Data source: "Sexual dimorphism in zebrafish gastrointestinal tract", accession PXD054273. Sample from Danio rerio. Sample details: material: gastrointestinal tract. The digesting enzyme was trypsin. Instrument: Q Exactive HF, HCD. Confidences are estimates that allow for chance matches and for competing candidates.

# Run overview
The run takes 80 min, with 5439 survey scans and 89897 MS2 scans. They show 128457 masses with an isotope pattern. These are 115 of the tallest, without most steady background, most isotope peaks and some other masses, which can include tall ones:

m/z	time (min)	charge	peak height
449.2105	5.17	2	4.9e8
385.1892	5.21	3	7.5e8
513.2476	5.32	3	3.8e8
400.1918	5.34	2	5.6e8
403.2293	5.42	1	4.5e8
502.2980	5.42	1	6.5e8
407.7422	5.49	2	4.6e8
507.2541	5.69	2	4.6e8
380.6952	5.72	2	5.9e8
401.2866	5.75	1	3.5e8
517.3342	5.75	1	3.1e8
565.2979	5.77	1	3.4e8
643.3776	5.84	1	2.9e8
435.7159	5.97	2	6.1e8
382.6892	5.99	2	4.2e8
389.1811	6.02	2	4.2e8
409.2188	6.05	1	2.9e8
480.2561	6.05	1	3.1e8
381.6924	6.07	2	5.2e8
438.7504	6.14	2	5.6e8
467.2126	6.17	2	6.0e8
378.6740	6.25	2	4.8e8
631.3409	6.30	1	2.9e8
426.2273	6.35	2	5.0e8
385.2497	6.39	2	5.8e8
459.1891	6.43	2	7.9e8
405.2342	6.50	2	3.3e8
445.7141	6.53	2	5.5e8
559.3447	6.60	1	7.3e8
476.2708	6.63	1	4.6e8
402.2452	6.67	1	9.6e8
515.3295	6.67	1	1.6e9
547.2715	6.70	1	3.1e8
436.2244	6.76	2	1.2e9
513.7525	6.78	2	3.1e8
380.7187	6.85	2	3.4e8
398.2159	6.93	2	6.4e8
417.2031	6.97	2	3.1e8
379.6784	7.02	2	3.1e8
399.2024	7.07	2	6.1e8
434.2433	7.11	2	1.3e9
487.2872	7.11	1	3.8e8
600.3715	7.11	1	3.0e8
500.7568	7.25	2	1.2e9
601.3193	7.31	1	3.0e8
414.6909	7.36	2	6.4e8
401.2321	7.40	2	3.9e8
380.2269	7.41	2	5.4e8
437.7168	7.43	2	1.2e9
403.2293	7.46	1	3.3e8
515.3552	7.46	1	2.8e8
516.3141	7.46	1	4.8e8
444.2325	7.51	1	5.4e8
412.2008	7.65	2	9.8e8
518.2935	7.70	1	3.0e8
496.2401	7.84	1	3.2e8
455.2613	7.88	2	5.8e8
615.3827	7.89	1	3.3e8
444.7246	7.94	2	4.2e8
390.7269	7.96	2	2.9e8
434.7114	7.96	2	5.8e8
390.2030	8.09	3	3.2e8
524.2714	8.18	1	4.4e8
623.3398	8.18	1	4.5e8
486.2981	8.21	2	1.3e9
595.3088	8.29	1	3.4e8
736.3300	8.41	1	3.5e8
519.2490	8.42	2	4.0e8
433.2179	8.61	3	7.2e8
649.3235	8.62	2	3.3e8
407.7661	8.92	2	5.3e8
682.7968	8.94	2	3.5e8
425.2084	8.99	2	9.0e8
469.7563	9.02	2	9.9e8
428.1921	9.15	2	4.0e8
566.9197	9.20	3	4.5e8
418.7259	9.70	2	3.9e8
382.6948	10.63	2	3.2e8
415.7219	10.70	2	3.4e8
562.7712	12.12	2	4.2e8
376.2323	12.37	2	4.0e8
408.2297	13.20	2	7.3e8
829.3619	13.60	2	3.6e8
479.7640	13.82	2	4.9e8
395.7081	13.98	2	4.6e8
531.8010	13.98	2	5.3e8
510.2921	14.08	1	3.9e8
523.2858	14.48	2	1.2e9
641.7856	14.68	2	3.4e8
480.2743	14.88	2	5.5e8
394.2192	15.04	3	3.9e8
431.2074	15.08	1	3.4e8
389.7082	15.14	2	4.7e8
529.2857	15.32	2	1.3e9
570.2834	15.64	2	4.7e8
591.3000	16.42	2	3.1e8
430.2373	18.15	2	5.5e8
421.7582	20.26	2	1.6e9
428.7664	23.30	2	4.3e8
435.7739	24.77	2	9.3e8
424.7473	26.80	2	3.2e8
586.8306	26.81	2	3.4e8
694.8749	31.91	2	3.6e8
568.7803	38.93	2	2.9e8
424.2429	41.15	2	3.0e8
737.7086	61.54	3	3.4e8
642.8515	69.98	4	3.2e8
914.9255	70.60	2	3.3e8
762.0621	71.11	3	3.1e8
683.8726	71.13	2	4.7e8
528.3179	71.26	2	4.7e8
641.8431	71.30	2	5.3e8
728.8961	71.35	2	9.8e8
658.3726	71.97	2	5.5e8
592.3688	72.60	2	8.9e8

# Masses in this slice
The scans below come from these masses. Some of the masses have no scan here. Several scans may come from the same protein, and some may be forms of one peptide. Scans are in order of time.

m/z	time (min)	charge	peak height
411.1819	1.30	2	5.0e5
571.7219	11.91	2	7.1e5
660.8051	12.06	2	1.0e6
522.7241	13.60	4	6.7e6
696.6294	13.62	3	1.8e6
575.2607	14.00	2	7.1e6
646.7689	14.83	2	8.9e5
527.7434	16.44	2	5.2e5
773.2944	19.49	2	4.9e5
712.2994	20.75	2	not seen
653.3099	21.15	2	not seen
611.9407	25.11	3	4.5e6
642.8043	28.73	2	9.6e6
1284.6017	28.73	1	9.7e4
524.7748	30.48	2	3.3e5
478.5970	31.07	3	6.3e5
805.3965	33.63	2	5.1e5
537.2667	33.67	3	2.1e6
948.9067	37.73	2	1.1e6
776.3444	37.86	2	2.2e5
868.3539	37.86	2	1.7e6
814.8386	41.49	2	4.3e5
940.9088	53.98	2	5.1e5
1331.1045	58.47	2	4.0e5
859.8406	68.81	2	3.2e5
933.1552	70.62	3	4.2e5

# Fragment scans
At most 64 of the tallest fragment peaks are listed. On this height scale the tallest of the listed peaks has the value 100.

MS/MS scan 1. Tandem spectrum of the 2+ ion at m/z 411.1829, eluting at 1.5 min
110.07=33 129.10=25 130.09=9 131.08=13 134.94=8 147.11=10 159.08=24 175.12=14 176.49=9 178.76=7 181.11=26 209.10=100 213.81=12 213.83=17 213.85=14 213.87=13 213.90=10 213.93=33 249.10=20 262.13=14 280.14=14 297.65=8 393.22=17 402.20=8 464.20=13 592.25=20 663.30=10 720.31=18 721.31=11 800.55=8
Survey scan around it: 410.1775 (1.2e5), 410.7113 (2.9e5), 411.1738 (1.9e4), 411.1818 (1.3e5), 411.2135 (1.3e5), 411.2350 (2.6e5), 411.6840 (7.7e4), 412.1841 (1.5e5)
Interpreted peaks:
175.12: y1 +R
464.20: y3 +C(+57.02)E
592.25: y4 +Q
720.31: y6 +GA
159.08: b2 +TG
131.08: a2
Top hit: TGAQC(+57.02)ER
Chance of being right: 99%
Alternatives: none in contention
Source protein: Fibrillin-1 (fbn1, A0AC58HW06)

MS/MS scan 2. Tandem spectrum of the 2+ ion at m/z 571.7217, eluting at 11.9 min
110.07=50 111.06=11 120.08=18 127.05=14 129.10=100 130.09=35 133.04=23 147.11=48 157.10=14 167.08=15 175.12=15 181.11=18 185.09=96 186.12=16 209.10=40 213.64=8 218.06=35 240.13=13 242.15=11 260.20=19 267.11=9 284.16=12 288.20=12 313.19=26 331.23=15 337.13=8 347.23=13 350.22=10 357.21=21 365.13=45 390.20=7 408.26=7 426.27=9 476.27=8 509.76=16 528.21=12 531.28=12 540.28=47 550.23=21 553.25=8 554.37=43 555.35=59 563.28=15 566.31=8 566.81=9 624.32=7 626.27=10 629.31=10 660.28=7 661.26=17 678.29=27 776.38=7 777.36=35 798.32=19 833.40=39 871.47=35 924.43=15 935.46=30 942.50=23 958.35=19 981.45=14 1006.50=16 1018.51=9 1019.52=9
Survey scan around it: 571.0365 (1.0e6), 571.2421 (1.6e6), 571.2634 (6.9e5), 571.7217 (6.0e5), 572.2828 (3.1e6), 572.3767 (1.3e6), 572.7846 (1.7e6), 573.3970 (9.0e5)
Interpreted peaks:
175.12: y1 +R
626.27: y5
798.32: y7 +GD
958.35: y8 +C(+57.02)
528.21: y9^2+ +P
185.09: b2 +SP
167.08: b2-H2O
157.10: a2
120.08: imm(F)
133.04: imm(C(cam))
Top hit: SPC(+57.02)GDGFC(+57.02)SR
Chance of being right: 99%
Alternatives: none in contention
Source protein: Fibrillin-1 (fbn1, A0AC58HW06)

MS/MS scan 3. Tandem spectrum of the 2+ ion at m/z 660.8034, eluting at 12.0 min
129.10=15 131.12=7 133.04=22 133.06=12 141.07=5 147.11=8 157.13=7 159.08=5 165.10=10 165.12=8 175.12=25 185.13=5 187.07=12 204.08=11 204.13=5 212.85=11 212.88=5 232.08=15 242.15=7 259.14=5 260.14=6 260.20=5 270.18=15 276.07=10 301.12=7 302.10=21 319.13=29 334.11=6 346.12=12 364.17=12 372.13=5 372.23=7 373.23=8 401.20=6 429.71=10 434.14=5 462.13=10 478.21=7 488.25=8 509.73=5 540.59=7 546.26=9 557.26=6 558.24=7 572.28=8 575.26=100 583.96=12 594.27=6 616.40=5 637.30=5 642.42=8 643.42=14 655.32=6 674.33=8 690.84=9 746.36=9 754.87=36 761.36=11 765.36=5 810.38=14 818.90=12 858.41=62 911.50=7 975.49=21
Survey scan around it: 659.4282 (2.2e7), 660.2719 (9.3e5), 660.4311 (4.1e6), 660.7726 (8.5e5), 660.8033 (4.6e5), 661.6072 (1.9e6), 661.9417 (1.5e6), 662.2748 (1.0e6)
Interpreted peaks:
147.11: y1 +K
637.30: y5
765.36: y6 +Q
975.49: y8 +PL
488.25: y8^2+
232.08: b2 +C(+57.02)A
346.12: b3 +N
129.10: y1-H2O
911.50: y8-CH4SO
572.28: y10-NH3^2+
133.04: a1
204.08: a2
Top hit: C(+57.02)ANPLQQQM(+15.99)SK
Chance of being right: 90%
Alternatives: none in contention
Source protein: Fibrillin-1 (fbn1, A0AC58HW06)

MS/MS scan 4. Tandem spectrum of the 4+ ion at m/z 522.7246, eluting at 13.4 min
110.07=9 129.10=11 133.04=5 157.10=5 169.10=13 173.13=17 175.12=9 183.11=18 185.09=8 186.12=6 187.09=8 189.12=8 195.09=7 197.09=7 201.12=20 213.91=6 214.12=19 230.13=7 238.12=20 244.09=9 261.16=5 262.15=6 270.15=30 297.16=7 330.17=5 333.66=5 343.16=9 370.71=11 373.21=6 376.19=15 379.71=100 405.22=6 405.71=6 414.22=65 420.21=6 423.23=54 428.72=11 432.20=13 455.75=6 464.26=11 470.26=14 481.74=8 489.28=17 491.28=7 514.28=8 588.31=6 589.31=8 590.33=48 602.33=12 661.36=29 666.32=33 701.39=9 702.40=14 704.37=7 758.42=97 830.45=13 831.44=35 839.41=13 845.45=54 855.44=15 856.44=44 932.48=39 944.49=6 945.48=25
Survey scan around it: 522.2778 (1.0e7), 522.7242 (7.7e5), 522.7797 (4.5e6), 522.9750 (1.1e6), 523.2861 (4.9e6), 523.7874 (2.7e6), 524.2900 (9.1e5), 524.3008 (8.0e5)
Interpreted peaks:
175.12: y1 +R
432.20: y3 +PC(+57.02)
666.32: y5 +PH
333.66: y5^2+
481.74: y8^2+ +PAQ
230.13: a2
110.07: imm(H)
133.04: imm(C(cam))
Top hit: AWGHPC(+57.02)EQC(+57.02)PAQPHPC(+57.02)R
Chance of being right: 90%
Alternatives: none in contention
Source protein: Fibrillin-1 (fbn1, A0AC58HW06)
Looks chimeric with: LSSPATLNSR (2+), giving b2 201.12, y2 262.15, y3 376.19, y4 489.28, y5 590.33, y6 661.36, y7 758.42, y8 845.45, y9 932.48

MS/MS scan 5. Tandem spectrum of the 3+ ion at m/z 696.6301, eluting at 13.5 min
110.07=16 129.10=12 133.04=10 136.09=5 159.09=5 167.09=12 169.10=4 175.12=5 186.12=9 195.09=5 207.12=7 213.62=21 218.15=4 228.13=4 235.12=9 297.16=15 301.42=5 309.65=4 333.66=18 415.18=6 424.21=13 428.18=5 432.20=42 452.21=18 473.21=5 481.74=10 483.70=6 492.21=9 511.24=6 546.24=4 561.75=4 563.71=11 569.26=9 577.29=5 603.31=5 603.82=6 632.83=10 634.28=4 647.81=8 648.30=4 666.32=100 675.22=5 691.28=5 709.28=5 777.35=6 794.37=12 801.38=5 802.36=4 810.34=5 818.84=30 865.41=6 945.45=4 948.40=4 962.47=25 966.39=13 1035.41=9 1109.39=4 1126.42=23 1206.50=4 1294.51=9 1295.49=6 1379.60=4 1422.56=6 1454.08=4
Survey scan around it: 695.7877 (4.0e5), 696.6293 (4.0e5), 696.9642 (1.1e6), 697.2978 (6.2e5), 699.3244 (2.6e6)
Same neutral mass as scan 4, at another charge and at about the same time. Shared peaks include scan 4's y1, y3, y5, y5^2+ and y8^2+.
Interpreted peaks:
175.12: y1 +R
432.20: y3 +PC(+57.02)
569.26: y4 +H
666.32: y5 +P
333.66: y5^2+
794.37: y6 +Q
865.41: y7 +A
962.47: y8 +P
481.74: y8^2+
561.75: y9^2+ +C(+57.02)
1379.60: y11 +EQ
818.84: y13^2+ +PC(+57.02)
452.21: b4
966.39: b8
483.70: b8^2+
1126.42: b9 +C(+57.02)
563.71: b9^2+
1294.51: b11 +PA
1422.56: b12 +Q
415.18: y3-NH3
777.35: y6-NH3
945.45: y8-NH3
810.34: y13-NH3^2+
691.28: b6-H2O
1109.39: b9-NH3
424.21: a4
167.09: int. GH-CO
169.10: int. PA
195.09: int. GH
207.12: int. HP-CO
235.12: int. HP
297.16: int. PAQ
110.07: imm(H)
133.04: imm(C(cam))
159.09: imm(W)
Top hit: AWGHPC(+57.02)EQC(+57.02)PAQPHPC(+57.02)R
Chance of being right: 99%
Alternatives: none in contention
Source protein: Fibrillin-1 (fbn1, A0AC58HW06)

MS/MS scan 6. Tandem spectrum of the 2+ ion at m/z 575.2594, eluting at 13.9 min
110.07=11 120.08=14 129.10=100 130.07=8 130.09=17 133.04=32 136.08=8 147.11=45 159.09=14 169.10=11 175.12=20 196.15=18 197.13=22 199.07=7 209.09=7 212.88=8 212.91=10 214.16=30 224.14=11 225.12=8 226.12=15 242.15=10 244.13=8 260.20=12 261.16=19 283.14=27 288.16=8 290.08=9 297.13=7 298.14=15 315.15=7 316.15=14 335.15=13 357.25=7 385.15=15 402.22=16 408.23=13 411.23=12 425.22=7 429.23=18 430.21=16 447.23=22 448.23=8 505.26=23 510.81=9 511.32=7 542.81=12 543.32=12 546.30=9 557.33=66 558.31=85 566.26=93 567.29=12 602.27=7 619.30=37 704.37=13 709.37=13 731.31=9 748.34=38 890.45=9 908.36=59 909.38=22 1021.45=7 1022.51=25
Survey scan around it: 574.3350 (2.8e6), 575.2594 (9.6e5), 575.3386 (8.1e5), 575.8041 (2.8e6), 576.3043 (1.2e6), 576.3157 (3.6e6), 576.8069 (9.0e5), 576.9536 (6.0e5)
Interpreted peaks:
175.12: y1 +R
335.15: y2 +C(+57.02)
448.23: y3 +L
505.26: y4 +G
619.30: y5 +N
748.34: y6 +E
908.36: y7 +C(+57.02)
1021.45: y8 +L
242.15: b2 +QL
602.27: y5-NH3
731.31: y6-NH3
224.14: b2-H2O
225.12: b2-NH3
385.15: b3-NH3
214.16: a2
566.26: parent-H2O^2+
133.04: imm(C(cam))
Top hit: QLC(+57.02)ENGLC(+57.02)R
Chance of being right: 99%
Alternatives: none in contention
Source protein: Fibrillin-1 (fbn1, A0AC58HW06)
Looks chimeric with: KNAQYVWNK (2+), giving y1 147.11, y2 261.16, y3 447.23, y4 546.30, b6 704.37, y5 709.37, b7 890.45, y8 1022.51

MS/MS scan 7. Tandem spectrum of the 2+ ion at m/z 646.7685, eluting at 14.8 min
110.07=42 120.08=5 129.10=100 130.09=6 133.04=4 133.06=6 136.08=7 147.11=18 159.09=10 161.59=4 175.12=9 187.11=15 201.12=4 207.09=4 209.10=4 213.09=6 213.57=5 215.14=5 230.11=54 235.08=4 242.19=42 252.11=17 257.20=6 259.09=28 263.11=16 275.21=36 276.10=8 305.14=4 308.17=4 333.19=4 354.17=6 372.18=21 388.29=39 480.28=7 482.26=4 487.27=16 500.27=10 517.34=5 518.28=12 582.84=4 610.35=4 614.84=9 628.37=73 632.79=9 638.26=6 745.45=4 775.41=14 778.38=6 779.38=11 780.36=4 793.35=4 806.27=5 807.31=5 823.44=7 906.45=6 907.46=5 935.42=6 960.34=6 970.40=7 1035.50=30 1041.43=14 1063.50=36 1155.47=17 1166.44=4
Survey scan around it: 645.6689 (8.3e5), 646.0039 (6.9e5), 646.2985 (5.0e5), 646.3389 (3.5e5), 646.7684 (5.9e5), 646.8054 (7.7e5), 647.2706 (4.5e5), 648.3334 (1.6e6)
Interpreted peaks:
147.11: y1 +K
333.19: y2 +W
487.27: y4 +PG
970.40: y7 +YC(+57.02)C(+57.02)
1041.43: y8 +A
1155.47: y9 +N
252.11: b2 +HN
806.27: b6
960.34: b8 +PG
129.10: y1-H2O
130.09: y1-NH3
235.08: b2-NH3
305.14: b3-H2O
638.26: parent-NH3^2+
110.07: imm(H)
133.04: imm(C(cam))
136.08: imm(Y)
159.09: imm(W)
Top hit: HNAYC(+57.02)C(+57.02)PGWK
Chance of being right: 99%
Alternatives: none in contention
Source protein: Fibrillin-1 (fbn1, A0AC58HW06)

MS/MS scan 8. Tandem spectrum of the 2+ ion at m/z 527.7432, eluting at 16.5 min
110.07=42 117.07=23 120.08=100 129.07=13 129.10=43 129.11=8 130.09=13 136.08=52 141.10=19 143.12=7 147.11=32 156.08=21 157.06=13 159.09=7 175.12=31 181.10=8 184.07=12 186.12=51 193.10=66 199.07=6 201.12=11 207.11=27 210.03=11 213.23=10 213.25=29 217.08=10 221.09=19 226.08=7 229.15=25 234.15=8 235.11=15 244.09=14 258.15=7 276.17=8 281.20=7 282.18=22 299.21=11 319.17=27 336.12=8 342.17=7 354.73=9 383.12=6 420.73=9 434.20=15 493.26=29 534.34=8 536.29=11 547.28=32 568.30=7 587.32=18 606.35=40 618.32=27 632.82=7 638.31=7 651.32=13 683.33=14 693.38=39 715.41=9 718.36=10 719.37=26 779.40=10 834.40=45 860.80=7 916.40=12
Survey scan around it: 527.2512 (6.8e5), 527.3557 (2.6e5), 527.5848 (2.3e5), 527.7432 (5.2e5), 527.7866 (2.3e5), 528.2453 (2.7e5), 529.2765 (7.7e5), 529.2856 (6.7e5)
Interpreted peaks:
175.12: y1 +R
319.17: y3 +GS
434.20: y4 +D
547.28: y5 +L
618.32: y6 +A
719.37: y7 +T
834.40: y8 +D
221.09: b2 +GY
336.12: b3 +D
193.10: a2
136.08: imm(Y)
Top hit: GYDTALDGSR
Chance of being right: 99%
Alternatives: none in contention
Source protein: Fibrillin-1 (fbn1, A0AC58HW06)

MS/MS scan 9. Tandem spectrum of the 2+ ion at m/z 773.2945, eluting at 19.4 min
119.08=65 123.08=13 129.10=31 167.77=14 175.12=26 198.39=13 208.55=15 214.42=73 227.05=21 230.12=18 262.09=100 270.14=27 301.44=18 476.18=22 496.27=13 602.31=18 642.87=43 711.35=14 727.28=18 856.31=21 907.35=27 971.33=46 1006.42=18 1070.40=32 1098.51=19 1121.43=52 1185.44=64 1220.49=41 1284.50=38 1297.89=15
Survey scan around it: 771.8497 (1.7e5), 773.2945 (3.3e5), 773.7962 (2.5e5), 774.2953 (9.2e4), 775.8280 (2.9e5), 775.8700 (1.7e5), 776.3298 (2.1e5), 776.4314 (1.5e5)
Interpreted peaks:
175.12: y1 +R
727.28: y5
856.31: y6 +E
971.33: y7 +D
1070.40: y8 +V
1185.44: y9 +D
1284.50: y10 +V
262.09: b2 +TC(+57.02)
476.18: b4 +VD
1121.43: y9-CH4SO
Top hit: TC(+57.02)VDVDEC(+57.02)M(+15.99)MNR
Chance of being right: 55%
Alternatives: TC(+57.02)VDVDEC(+57.02)MM(+15.99)NR 40%
The doubt is over which residue is modified.
Source protein: Fibrillin-1 (fbn1, A0AC58HW06)

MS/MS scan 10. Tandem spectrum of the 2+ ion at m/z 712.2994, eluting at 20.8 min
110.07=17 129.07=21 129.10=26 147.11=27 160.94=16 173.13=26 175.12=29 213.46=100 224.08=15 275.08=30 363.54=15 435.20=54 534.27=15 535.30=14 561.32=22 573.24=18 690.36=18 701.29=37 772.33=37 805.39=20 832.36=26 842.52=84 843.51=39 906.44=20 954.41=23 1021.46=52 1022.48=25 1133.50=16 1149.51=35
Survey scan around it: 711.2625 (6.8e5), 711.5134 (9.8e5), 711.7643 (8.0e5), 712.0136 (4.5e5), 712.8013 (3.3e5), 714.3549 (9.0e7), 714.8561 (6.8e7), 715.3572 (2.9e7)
Interpreted peaks:
175.12: y1 +R
561.32: y4 +C(+57.02)LI
690.36: y5 +E
805.39: y6 +D
906.44: y7 +T
1021.46: y8 +D
1149.51: y9 +Q
275.08: b2 +NC(+57.02)
Top hit: NC(+57.02)QDTDEC(+57.02)LIR
Chance of being right: 99%
Alternatives: none in contention
Source protein: Fibrillin-1 (fbn1, A0AC58HW06)

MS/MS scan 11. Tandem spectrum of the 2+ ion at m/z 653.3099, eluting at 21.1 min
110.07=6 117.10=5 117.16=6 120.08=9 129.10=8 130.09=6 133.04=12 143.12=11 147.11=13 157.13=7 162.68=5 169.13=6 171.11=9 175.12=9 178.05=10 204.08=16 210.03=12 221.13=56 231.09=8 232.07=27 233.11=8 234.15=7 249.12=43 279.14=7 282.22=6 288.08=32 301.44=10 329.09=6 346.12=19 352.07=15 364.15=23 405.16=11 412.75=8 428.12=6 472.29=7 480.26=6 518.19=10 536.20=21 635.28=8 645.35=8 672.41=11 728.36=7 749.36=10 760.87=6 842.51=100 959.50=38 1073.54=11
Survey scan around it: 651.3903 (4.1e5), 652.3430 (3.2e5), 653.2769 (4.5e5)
Interpreted peaks:
147.11: y1 +K
234.15: y2 +S
749.36: y6
959.50: y8 +PL
480.26: y8^2+
1073.54: y9 +N
232.07: b2 +C(+57.02)A
346.12: b3 +N
129.10: y1-H2O
130.09: y1-NH3
329.09: b3-NH3
133.04: a1
204.08: a2
Top hit: C(+57.02)ANPLQQQMSK picked at isotope +1
Chance of being right: 99%
Alternatives: none in contention
Source protein: Fibrillin-1 (fbn1, A0AC58HW06)

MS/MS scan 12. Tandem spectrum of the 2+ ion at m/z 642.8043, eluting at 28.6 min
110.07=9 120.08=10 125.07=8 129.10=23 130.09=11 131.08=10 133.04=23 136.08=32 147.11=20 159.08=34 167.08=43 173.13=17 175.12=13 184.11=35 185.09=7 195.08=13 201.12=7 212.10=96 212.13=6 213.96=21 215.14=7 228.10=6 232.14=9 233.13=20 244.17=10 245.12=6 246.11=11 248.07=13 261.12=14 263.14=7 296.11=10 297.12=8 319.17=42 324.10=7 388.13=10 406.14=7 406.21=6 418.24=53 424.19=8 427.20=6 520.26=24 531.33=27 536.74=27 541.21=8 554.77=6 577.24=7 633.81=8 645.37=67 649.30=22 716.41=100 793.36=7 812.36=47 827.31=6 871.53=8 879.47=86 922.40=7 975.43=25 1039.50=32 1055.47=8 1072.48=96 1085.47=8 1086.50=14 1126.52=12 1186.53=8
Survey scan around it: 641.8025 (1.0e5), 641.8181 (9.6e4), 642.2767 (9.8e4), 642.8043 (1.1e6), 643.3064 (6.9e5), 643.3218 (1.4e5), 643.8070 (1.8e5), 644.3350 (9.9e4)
Interpreted peaks:
175.12: y1 +R
232.14: y2 +G
319.17: y3 +S
418.24: y4 +V
531.33: y5 +I
645.37: y6 +N
716.41: y7 +A
879.47: y8 +Y
1039.50: y9 +C(+57.02)
520.26: y9^2+
159.08: b2 +TG
246.11: b3 +S
406.14: b4 +C(+57.02)
554.77: y10-H2O^2+
228.10: b3-H2O
388.13: b4-H2O
131.08: a2
633.81: parent-H2O^2+
248.07: int. SC(+57.02)
296.11: int. C(+57.02)Y-CO
324.10: int. C(+57.02)Y
133.04: imm(C(cam))
136.08: imm(Y)
Top hit: TGSC(+57.02)YANIVSGR
Chance of being right: 99%
Alternatives: none in contention
Source protein: Fibrillin-1 (fbn1, A0AC58HW06)

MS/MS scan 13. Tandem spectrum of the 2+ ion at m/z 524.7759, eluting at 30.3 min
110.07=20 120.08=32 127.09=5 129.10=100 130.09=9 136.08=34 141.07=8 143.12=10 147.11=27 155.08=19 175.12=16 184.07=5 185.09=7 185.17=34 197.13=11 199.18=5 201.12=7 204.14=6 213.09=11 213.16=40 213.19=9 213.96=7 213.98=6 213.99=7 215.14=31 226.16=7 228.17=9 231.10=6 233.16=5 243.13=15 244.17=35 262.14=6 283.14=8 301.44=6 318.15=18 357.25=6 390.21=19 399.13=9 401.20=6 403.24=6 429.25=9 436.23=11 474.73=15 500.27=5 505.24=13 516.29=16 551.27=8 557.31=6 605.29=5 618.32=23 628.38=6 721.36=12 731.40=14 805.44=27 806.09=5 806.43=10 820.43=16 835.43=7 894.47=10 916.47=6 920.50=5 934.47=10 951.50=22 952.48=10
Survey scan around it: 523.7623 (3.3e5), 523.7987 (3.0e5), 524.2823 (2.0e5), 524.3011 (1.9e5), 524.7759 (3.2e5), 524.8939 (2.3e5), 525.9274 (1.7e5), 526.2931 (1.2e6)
Interpreted peaks:
175.12: y1 +R
390.21: y4 +GTG
505.24: y5 +D
618.32: y6 +L
731.40: y7 +L
894.47: y8 +Y
951.50: y9 +G
155.08: b2 +PG
318.15: b3 +Y
934.47: y9-NH3
127.09: a2
136.08: imm(Y)
Top hit: PGYLLDGTGR
Chance of being right: 99%
Alternatives: none in contention
Source protein: Fibrillin-1 (fbn1, A0AC58HW06)

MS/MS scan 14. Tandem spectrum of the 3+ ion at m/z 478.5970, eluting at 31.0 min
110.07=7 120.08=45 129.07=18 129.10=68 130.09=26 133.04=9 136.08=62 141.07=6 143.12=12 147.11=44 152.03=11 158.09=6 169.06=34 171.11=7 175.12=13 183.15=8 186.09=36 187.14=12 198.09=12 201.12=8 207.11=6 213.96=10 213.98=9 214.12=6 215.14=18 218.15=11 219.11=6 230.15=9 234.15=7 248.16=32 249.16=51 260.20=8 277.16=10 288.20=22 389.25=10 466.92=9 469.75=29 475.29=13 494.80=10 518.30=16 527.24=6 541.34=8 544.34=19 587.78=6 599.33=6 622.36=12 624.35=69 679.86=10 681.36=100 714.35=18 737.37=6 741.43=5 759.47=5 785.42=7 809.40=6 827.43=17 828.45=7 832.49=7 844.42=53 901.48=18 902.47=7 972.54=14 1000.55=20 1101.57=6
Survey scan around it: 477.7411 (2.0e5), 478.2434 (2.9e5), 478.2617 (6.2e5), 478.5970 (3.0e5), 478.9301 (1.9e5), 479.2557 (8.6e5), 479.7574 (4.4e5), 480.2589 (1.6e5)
Interpreted peaks:
147.11: y1 +K
248.16: y2 +T
475.29: y5 +GAV
622.36: y6 +F
832.49: y8 +PL
494.80: y9^2+ +R
544.34: y10^2+ +V
624.35: y11^2+ +C(+57.02)
186.09: b2 +GQ
129.10: y1-H2O
130.09: y1-NH3
230.15: y2-H2O
201.12: y4-NH3^2+
679.86: y12-NH3^2+
169.06: b2-NH3
158.09: a2
120.08: imm(F)
133.04: imm(C(cam))
Top hit: GQC(+57.02)VRPLFGAVTK picked at isotope +1
Chance of being right: 99%
Alternatives: none in contention
Source protein: Fibrillin-1 (fbn1, A0AC58HW06)

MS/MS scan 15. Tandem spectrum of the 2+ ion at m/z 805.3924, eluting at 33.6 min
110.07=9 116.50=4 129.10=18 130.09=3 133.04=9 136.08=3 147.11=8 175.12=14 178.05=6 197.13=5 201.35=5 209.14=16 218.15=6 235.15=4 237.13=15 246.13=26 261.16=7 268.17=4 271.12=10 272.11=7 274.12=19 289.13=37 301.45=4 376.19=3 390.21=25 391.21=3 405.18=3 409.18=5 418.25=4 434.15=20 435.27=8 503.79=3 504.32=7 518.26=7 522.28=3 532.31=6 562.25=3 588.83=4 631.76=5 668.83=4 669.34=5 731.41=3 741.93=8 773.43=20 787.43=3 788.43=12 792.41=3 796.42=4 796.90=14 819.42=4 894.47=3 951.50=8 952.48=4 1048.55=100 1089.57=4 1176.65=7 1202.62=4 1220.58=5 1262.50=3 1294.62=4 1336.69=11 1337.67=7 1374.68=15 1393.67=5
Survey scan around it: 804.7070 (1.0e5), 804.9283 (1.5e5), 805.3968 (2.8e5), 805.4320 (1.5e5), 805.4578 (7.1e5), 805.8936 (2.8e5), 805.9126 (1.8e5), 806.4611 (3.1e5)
Relative to scan 13, the neutral mass is about 561.23 Da heavier. Shared peaks include that scan's y1, y4, y7, y8 and y9.
Interpreted peaks:
175.12: y1 +R
390.21: y4 +GTG
731.41: y7 +LLD
894.47: y8 +Y
951.50: y9 +G
1048.55: y10 +P
1176.65: y11 +K
588.83: y11^2+
1336.69: y12 +C(+57.02)
668.83: y12^2+
274.12: b2 +C(+57.02)I
434.15: b3 +C(+57.02)
562.25: b4 +K
1220.58: b10
133.04: a1
246.13: a2
289.13: int. C(+57.02)K
136.08: imm(Y)
Top hit: C(+57.02)IC(+57.02)KPGYLLDGTGR
Chance of being right: 99%
Alternatives: none in contention
Source protein: Fibrillin-1 (fbn1, A0AC58HW06)
Looks chimeric with: HVGDLGNVTADASGVAK (2+), giving y1 147.11, y2 218.15, b2 237.13, b4 409.18, y6 532.31, y9 819.42, y15 1374.68, b15 1393.67

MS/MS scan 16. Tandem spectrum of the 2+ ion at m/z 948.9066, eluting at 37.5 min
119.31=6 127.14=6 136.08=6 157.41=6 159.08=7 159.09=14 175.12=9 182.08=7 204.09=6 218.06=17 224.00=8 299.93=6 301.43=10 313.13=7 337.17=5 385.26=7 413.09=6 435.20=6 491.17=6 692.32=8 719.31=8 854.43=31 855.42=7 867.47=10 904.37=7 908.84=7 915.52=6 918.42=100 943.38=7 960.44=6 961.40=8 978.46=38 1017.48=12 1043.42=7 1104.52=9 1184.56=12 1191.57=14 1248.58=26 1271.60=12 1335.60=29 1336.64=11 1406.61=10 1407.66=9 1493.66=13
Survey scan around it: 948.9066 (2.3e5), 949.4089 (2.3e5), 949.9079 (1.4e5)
Interpreted peaks:
175.12: y1 +R
385.26: y3 +PI
692.32: y5 +M(+15.99)C(+57.02)
918.42: y7 +PE
1017.48: y8 +V
1104.52: y9 +S
1191.57: y10 +S
1248.58: y11 +G
1335.60: y12 +S
1406.61: y13 +A
1493.66: y14 +S
218.06: b2 +GC(+57.02)
491.17: b4 +WS
159.08: int. SA
159.09: imm(W)
Top hit: GC(+57.02)WSASGSSVPEM(+15.99)C(+57.02)PIR
Chance of being right: 99%
Alternatives: none in contention
Source protein: Fibrillin-1 (fbn1, A0AC58HW06)

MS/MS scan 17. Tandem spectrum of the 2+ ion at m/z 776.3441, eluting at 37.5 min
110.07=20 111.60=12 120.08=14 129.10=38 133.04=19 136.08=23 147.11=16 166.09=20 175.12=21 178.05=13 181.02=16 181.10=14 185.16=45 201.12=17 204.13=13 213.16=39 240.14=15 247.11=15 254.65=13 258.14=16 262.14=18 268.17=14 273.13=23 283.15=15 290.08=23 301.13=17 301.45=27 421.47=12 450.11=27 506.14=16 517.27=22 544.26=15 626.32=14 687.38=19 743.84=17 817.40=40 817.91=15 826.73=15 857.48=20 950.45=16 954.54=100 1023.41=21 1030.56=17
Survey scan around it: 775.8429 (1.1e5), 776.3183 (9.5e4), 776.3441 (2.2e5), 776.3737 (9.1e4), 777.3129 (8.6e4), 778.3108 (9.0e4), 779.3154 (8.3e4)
Interpreted peaks:
175.12: y1 +R
517.27: y5
687.38: y7 +AV
857.48: y9 +GL
954.54: y10 +P
290.08: b2 +C(+57.02)E
450.11: b3 +C(+57.02)
133.04: a1
743.84: parent-CH4SO^2+
268.17: int. PGL
Top hit: C(+57.02)EC(+57.02)M(+15.99)PGLAVGLDGR picked at isotope +1
Chance of being right: 99%
Alternatives: none in contention
Source protein: Fibrillin-1 (fbn1, A0AC58HW06)

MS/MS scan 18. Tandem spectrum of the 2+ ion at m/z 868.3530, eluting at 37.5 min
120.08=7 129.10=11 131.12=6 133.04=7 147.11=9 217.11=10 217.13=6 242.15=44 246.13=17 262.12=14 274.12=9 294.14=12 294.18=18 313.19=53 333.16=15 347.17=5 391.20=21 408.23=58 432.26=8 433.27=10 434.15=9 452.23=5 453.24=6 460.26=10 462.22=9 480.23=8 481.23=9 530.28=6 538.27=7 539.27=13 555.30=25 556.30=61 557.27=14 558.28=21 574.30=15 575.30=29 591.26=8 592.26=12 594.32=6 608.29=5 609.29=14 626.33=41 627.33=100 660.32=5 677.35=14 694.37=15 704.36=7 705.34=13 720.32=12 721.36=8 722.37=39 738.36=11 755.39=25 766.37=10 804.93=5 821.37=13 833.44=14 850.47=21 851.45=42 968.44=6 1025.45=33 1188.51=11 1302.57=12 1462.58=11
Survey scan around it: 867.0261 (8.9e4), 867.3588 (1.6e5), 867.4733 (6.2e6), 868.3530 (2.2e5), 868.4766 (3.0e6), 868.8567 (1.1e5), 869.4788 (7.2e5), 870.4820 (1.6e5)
Interpreted peaks:
592.26: y4
821.37: y7 +TGA
968.44: y8 +F
1025.45: y9 +G
1188.51: y10 +Y
1302.57: y11 +N
1462.58: y12 +C(+57.02)
274.12: b2 +C(+57.02)L
434.15: b3 +C(+57.02)
133.04: a1
246.13: a2
120.08: imm(F)
Top hit: C(+57.02)LC(+57.02)NYGFTGAQC(+57.02)ER
Chance of being right: 90%
Alternatives: none in contention
Source protein: Fibrillin-1 (fbn1, A0AC58HW06)

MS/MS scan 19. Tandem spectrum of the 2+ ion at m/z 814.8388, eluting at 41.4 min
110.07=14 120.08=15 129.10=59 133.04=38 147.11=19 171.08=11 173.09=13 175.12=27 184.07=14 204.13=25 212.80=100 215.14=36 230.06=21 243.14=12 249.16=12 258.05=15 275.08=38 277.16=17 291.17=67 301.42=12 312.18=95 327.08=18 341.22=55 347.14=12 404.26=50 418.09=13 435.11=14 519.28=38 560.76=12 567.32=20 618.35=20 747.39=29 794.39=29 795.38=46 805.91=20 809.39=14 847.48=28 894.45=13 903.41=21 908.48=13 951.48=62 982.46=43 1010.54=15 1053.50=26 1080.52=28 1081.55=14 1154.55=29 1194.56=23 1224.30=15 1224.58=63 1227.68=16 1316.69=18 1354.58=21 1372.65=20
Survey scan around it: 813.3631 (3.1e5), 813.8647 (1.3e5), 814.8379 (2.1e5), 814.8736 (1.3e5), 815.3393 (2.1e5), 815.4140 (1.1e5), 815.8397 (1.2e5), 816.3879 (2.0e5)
Interpreted peaks:
147.11: y1 +K
204.13: y2 +G
291.17: y3 +S
519.28: y5 +DI
618.35: y6 +V
747.39: y7 +E
951.48: y9 +GF
1080.52: y10 +E
1194.56: y11 +N
1354.58: y12 +C(+57.02)
275.08: b2 +C(+57.02)N
435.11: b3 +C(+57.02)
129.10: y1-H2O
258.05: b2-NH3
418.09: b3-NH3
133.04: a1
120.08: imm(F)
Top hit: C(+57.02)NC(+57.02)NEGFEVDISGK
Chance of being right: 99%
Alternatives: none in contention
Source protein: Fibrillin-1 (fbn1, A0AC58HW06)

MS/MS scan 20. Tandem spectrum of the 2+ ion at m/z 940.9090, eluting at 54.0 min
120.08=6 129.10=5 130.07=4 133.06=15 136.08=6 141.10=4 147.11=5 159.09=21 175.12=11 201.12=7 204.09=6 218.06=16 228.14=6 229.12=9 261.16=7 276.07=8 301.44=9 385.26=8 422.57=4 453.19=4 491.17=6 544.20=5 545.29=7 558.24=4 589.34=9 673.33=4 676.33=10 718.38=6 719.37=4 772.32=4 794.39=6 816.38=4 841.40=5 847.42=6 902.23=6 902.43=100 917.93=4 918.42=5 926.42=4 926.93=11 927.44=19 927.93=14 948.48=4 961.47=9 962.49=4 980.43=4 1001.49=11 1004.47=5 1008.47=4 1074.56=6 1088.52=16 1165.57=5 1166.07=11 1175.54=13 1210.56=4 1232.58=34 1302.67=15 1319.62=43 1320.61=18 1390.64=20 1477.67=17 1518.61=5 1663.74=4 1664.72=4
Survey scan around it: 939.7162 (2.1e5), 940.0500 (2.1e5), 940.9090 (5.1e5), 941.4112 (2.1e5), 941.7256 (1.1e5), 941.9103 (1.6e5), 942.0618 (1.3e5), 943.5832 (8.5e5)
Relative to scan 16, the neutral mass is about 16.00 Da lighter. Recurring here: scan 16's b2, b4, y1 and y3. Shifted by that mass: scan 16's y5 to 676.33, y7 to 902.43, y8 to 1001.49, y9 to 1088.52, y11 to 1232.58.
Interpreted peaks:
175.12: y1 +R
385.26: y3 +PI
545.29: y4 +C(+57.02)
676.33: y5 +M
902.43: y7 +PE
1001.49: y8 +V
1088.52: y9 +S
1175.54: y10 +S
1232.58: y11 +G
1319.62: y12 +S
1390.64: y13 +A
1477.67: y14 +S
1663.74: y15 +W
218.06: b2 +GC(+57.02)
491.17: b4 +WS
544.20: b5-H2O
159.09: imm(W)
Top hit: GC(+57.02)WSASGSSVPEMC(+57.02)PIR
Chance of being right: 99%
Alternatives: none in contention
Source protein: Fibrillin-1 (fbn1, A0AC58HW06)

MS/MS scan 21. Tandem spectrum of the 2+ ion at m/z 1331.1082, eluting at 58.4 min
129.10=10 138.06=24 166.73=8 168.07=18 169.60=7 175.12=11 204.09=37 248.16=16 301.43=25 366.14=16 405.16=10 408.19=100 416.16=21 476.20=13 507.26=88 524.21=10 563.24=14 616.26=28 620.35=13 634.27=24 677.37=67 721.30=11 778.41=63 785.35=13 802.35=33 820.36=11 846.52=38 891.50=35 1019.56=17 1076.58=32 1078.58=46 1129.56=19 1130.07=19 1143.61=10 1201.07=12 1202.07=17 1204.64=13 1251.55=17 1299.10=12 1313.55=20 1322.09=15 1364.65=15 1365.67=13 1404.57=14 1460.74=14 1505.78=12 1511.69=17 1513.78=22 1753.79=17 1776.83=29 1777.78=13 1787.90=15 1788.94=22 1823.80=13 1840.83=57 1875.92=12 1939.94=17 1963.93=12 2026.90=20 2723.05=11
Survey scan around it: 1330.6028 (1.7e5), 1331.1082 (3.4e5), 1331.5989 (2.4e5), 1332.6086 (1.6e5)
Interpreted peaks:
248.16: y2 +TK
408.19: y3 +C(+57.02)
507.26: y4 +V
620.35: y5 +I
677.37: y6 +G
778.41: y7 +T
891.50: y8 +L
1019.56: y9 +Q
1076.58: y10 +G
1204.64: y11 +Q
1364.65: y12 +C(+57.02)
1511.69: y13 +M(+15.99)
1753.79: y15 +NQ
1840.83: y16 +S
2026.90: y18 +SV
1251.55: y22^2+
416.16: b4
563.24: b5 +F
634.27: b6 +A
721.30: b7 +S
820.36: b8 +V
129.10: y1-H2O
1776.83: y16-CH4SO
1823.80: y16-NH3
616.26: b6-H2O
802.35: b8-H2O
1322.09: parent-NH3^2+
Top hit: TGPC(+57.02)FASVSNQM(+15.99)C(+57.02)QGQLTGIVC(+57.02)TK picked at isotope +1
Chance of being right: 99%
Alternatives: none in contention
Source protein: Fibrillin-1 (fbn1, A0AC58HW06)

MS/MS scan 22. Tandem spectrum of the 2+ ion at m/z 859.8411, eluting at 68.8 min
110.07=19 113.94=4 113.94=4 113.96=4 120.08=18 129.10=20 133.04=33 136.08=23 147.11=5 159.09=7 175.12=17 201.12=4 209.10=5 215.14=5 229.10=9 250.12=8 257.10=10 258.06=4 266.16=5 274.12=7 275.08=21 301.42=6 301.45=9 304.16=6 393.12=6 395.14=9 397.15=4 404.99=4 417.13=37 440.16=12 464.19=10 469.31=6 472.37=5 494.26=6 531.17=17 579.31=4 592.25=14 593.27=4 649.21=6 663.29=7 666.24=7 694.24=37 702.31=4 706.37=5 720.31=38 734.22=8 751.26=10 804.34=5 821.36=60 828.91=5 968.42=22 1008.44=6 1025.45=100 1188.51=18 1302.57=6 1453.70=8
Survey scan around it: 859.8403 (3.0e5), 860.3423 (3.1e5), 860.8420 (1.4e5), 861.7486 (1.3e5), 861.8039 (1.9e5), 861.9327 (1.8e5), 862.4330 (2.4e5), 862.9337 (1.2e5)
Compared with scan 18, the neutral mass is about 17.02 Da lighter. The peaks in common include scan 18's y4, y7, y8, y9, y10 and y11. Shifted by that mass: that scan's b2 to 257.10, b3 to 417.13.
Interpreted peaks:
175.12: y1 +R
304.16: y2 +E
464.19: y3 +C(+57.02)
592.25: y4 +Q
663.29: y5 +A
720.31: y6 +G
821.36: y7 +T
968.42: y8 +F
1025.45: y9 +G
1188.51: y10 +Y
1302.57: y11 +N
257.10: b2 +C(+39.99)L
417.13: b3 +C(+57.02)
531.17: b4 +N
694.24: b5 +Y
751.26: b6 +G
804.34: y7-NH3
734.22: b6-NH3
229.10: a2
666.24: a5
274.12: int. LC(+57.02)
275.08: int. C(+57.02)N
120.08: imm(F)
133.04: imm(C(cam))
136.08: imm(Y)
Top hit: C(+39.99)LC(+57.02)NYGFTGAQC(+57.02)ER
Chance of being right: 75%
Alternatives: none in contention
Source protein: Fibrillin-1 (fbn1, A0AC58HW06), if the peptide is right

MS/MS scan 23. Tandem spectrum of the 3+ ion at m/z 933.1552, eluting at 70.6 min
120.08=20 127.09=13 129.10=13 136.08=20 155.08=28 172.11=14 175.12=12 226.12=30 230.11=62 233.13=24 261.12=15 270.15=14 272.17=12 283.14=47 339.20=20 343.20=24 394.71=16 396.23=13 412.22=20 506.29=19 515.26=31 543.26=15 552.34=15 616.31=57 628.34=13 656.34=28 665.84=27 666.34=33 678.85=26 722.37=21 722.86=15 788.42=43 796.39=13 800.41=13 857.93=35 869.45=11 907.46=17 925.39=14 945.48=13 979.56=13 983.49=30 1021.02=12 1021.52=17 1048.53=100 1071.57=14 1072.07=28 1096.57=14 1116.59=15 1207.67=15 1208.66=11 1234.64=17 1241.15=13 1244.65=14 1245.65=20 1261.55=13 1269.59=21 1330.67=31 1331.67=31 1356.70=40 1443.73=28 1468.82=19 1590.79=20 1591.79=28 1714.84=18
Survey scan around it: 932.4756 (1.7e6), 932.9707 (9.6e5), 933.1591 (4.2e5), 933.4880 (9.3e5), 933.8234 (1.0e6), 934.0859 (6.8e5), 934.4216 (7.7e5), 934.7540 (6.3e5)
Interpreted peaks:
175.12: y1 +R
272.17: y2 +P
506.29: y4 +PH
788.42: y7 +PGQ
394.71: y7^2+
1048.53: y9 +PY
1330.67: y12 +PGQ
665.84: y12^2+
1590.79: y14 +PY
1071.57: y19^2+
155.08: b2 +GP
543.26: b5 +YPQ
656.34: b6 +I
979.56: b9 +PII
1207.67: b11 +VE
127.09: a2
515.26: a5
628.34: a6
283.14: int. PGQ
339.20: int. PQI
552.34: int. PIIVE
136.08: imm(Y)
666.34: y12^2+ isotope
1072.07: y19^2+ isotope
1331.67: y12 isotope
1591.79: y14 isotope
Top hit: GPYPQIPIIVEPYPGQPYPGQPHPR
Chance of being right: 90%
Alternatives: none in contention
Source protein: Fibrillin-1 (fbn1, A0AC58HW06)

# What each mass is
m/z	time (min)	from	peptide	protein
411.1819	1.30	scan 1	TGAQC(+57.02)ER	fbn1
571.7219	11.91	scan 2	SPC(+57.02)GDGFC(+57.02)SR	fbn1
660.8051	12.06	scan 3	C(+57.02)ANPLQQQM(+15.99)SK	fbn1
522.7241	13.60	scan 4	AWGHPC(+57.02)EQC(+57.02)PAQPHPC(+57.02)R	fbn1
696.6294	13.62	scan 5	AWGHPC(+57.02)EQC(+57.02)PAQPHPC(+57.02)R	fbn1
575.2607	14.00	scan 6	QLC(+57.02)ENGLC(+57.02)R	fbn1
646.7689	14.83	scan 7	HNAYC(+57.02)C(+57.02)PGWK	fbn1
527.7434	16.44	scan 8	GYDTALDGSR	fbn1
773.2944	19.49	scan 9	TC(+57.02)VDVDEC(+57.02)M(+15.99)MNR (site uncertain)	fbn1
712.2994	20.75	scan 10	NC(+57.02)QDTDEC(+57.02)LIR	fbn1
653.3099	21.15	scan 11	C(+57.02)ANPLQQQMSK picked at isotope +1	fbn1
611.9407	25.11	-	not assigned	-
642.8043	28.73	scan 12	TGSC(+57.02)YANIVSGR	fbn1
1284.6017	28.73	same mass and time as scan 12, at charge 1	TGSC(+57.02)YANIVSGR	fbn1
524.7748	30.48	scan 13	PGYLLDGTGR	fbn1
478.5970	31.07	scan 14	GQC(+57.02)VRPLFGAVTK picked at isotope +1	fbn1
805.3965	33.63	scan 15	C(+57.02)IC(+57.02)KPGYLLDGTGR	fbn1
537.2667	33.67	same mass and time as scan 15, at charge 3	C(+57.02)IC(+57.02)KPGYLLDGTGR	fbn1
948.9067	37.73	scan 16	GC(+57.02)WSASGSSVPEM(+15.99)C(+57.02)PIR	fbn1
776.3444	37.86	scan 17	C(+57.02)EC(+57.02)M(+15.99)PGLAVGLDGR picked at isotope +1	fbn1
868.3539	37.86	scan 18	C(+57.02)LC(+57.02)NYGFTGAQC(+57.02)ER	fbn1
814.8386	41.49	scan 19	C(+57.02)NC(+57.02)NEGFEVDISGK	fbn1
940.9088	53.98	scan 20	GC(+57.02)WSASGSSVPEMC(+57.02)PIR	fbn1
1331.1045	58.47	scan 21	TGPC(+57.02)FASVSNQM(+15.99)C(+57.02)QGQLTGIVC(+57.02)TK picked at isotope +1	fbn1
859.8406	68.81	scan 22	C(+39.99)LC(+57.02)NYGFTGAQC(+57.02)ER (uncertain)	fbn1, if the peptide is right
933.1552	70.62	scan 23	GPYPQIPIIVEPYPGQPYPGQPHPR	fbn1

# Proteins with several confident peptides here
- Scans 1, 2, 3, 4, 5, 6, 7, 8, 9, 10, 11, 12, 13, 14, 15, 16, 17, 18, 19, 20, 21 and 23: 19 peptides of Fibrillin-1 (fbn1, A0AC58HW06). These scans cover residues 76-85, 100-109, 179-192, 196-219, 229-245, 331-340, 346-368, 377-393, 440-464, 610-620, 637-650, 678-691, 709-721 and 789-823 of its 2898 residues. Scan 22 may belong here too.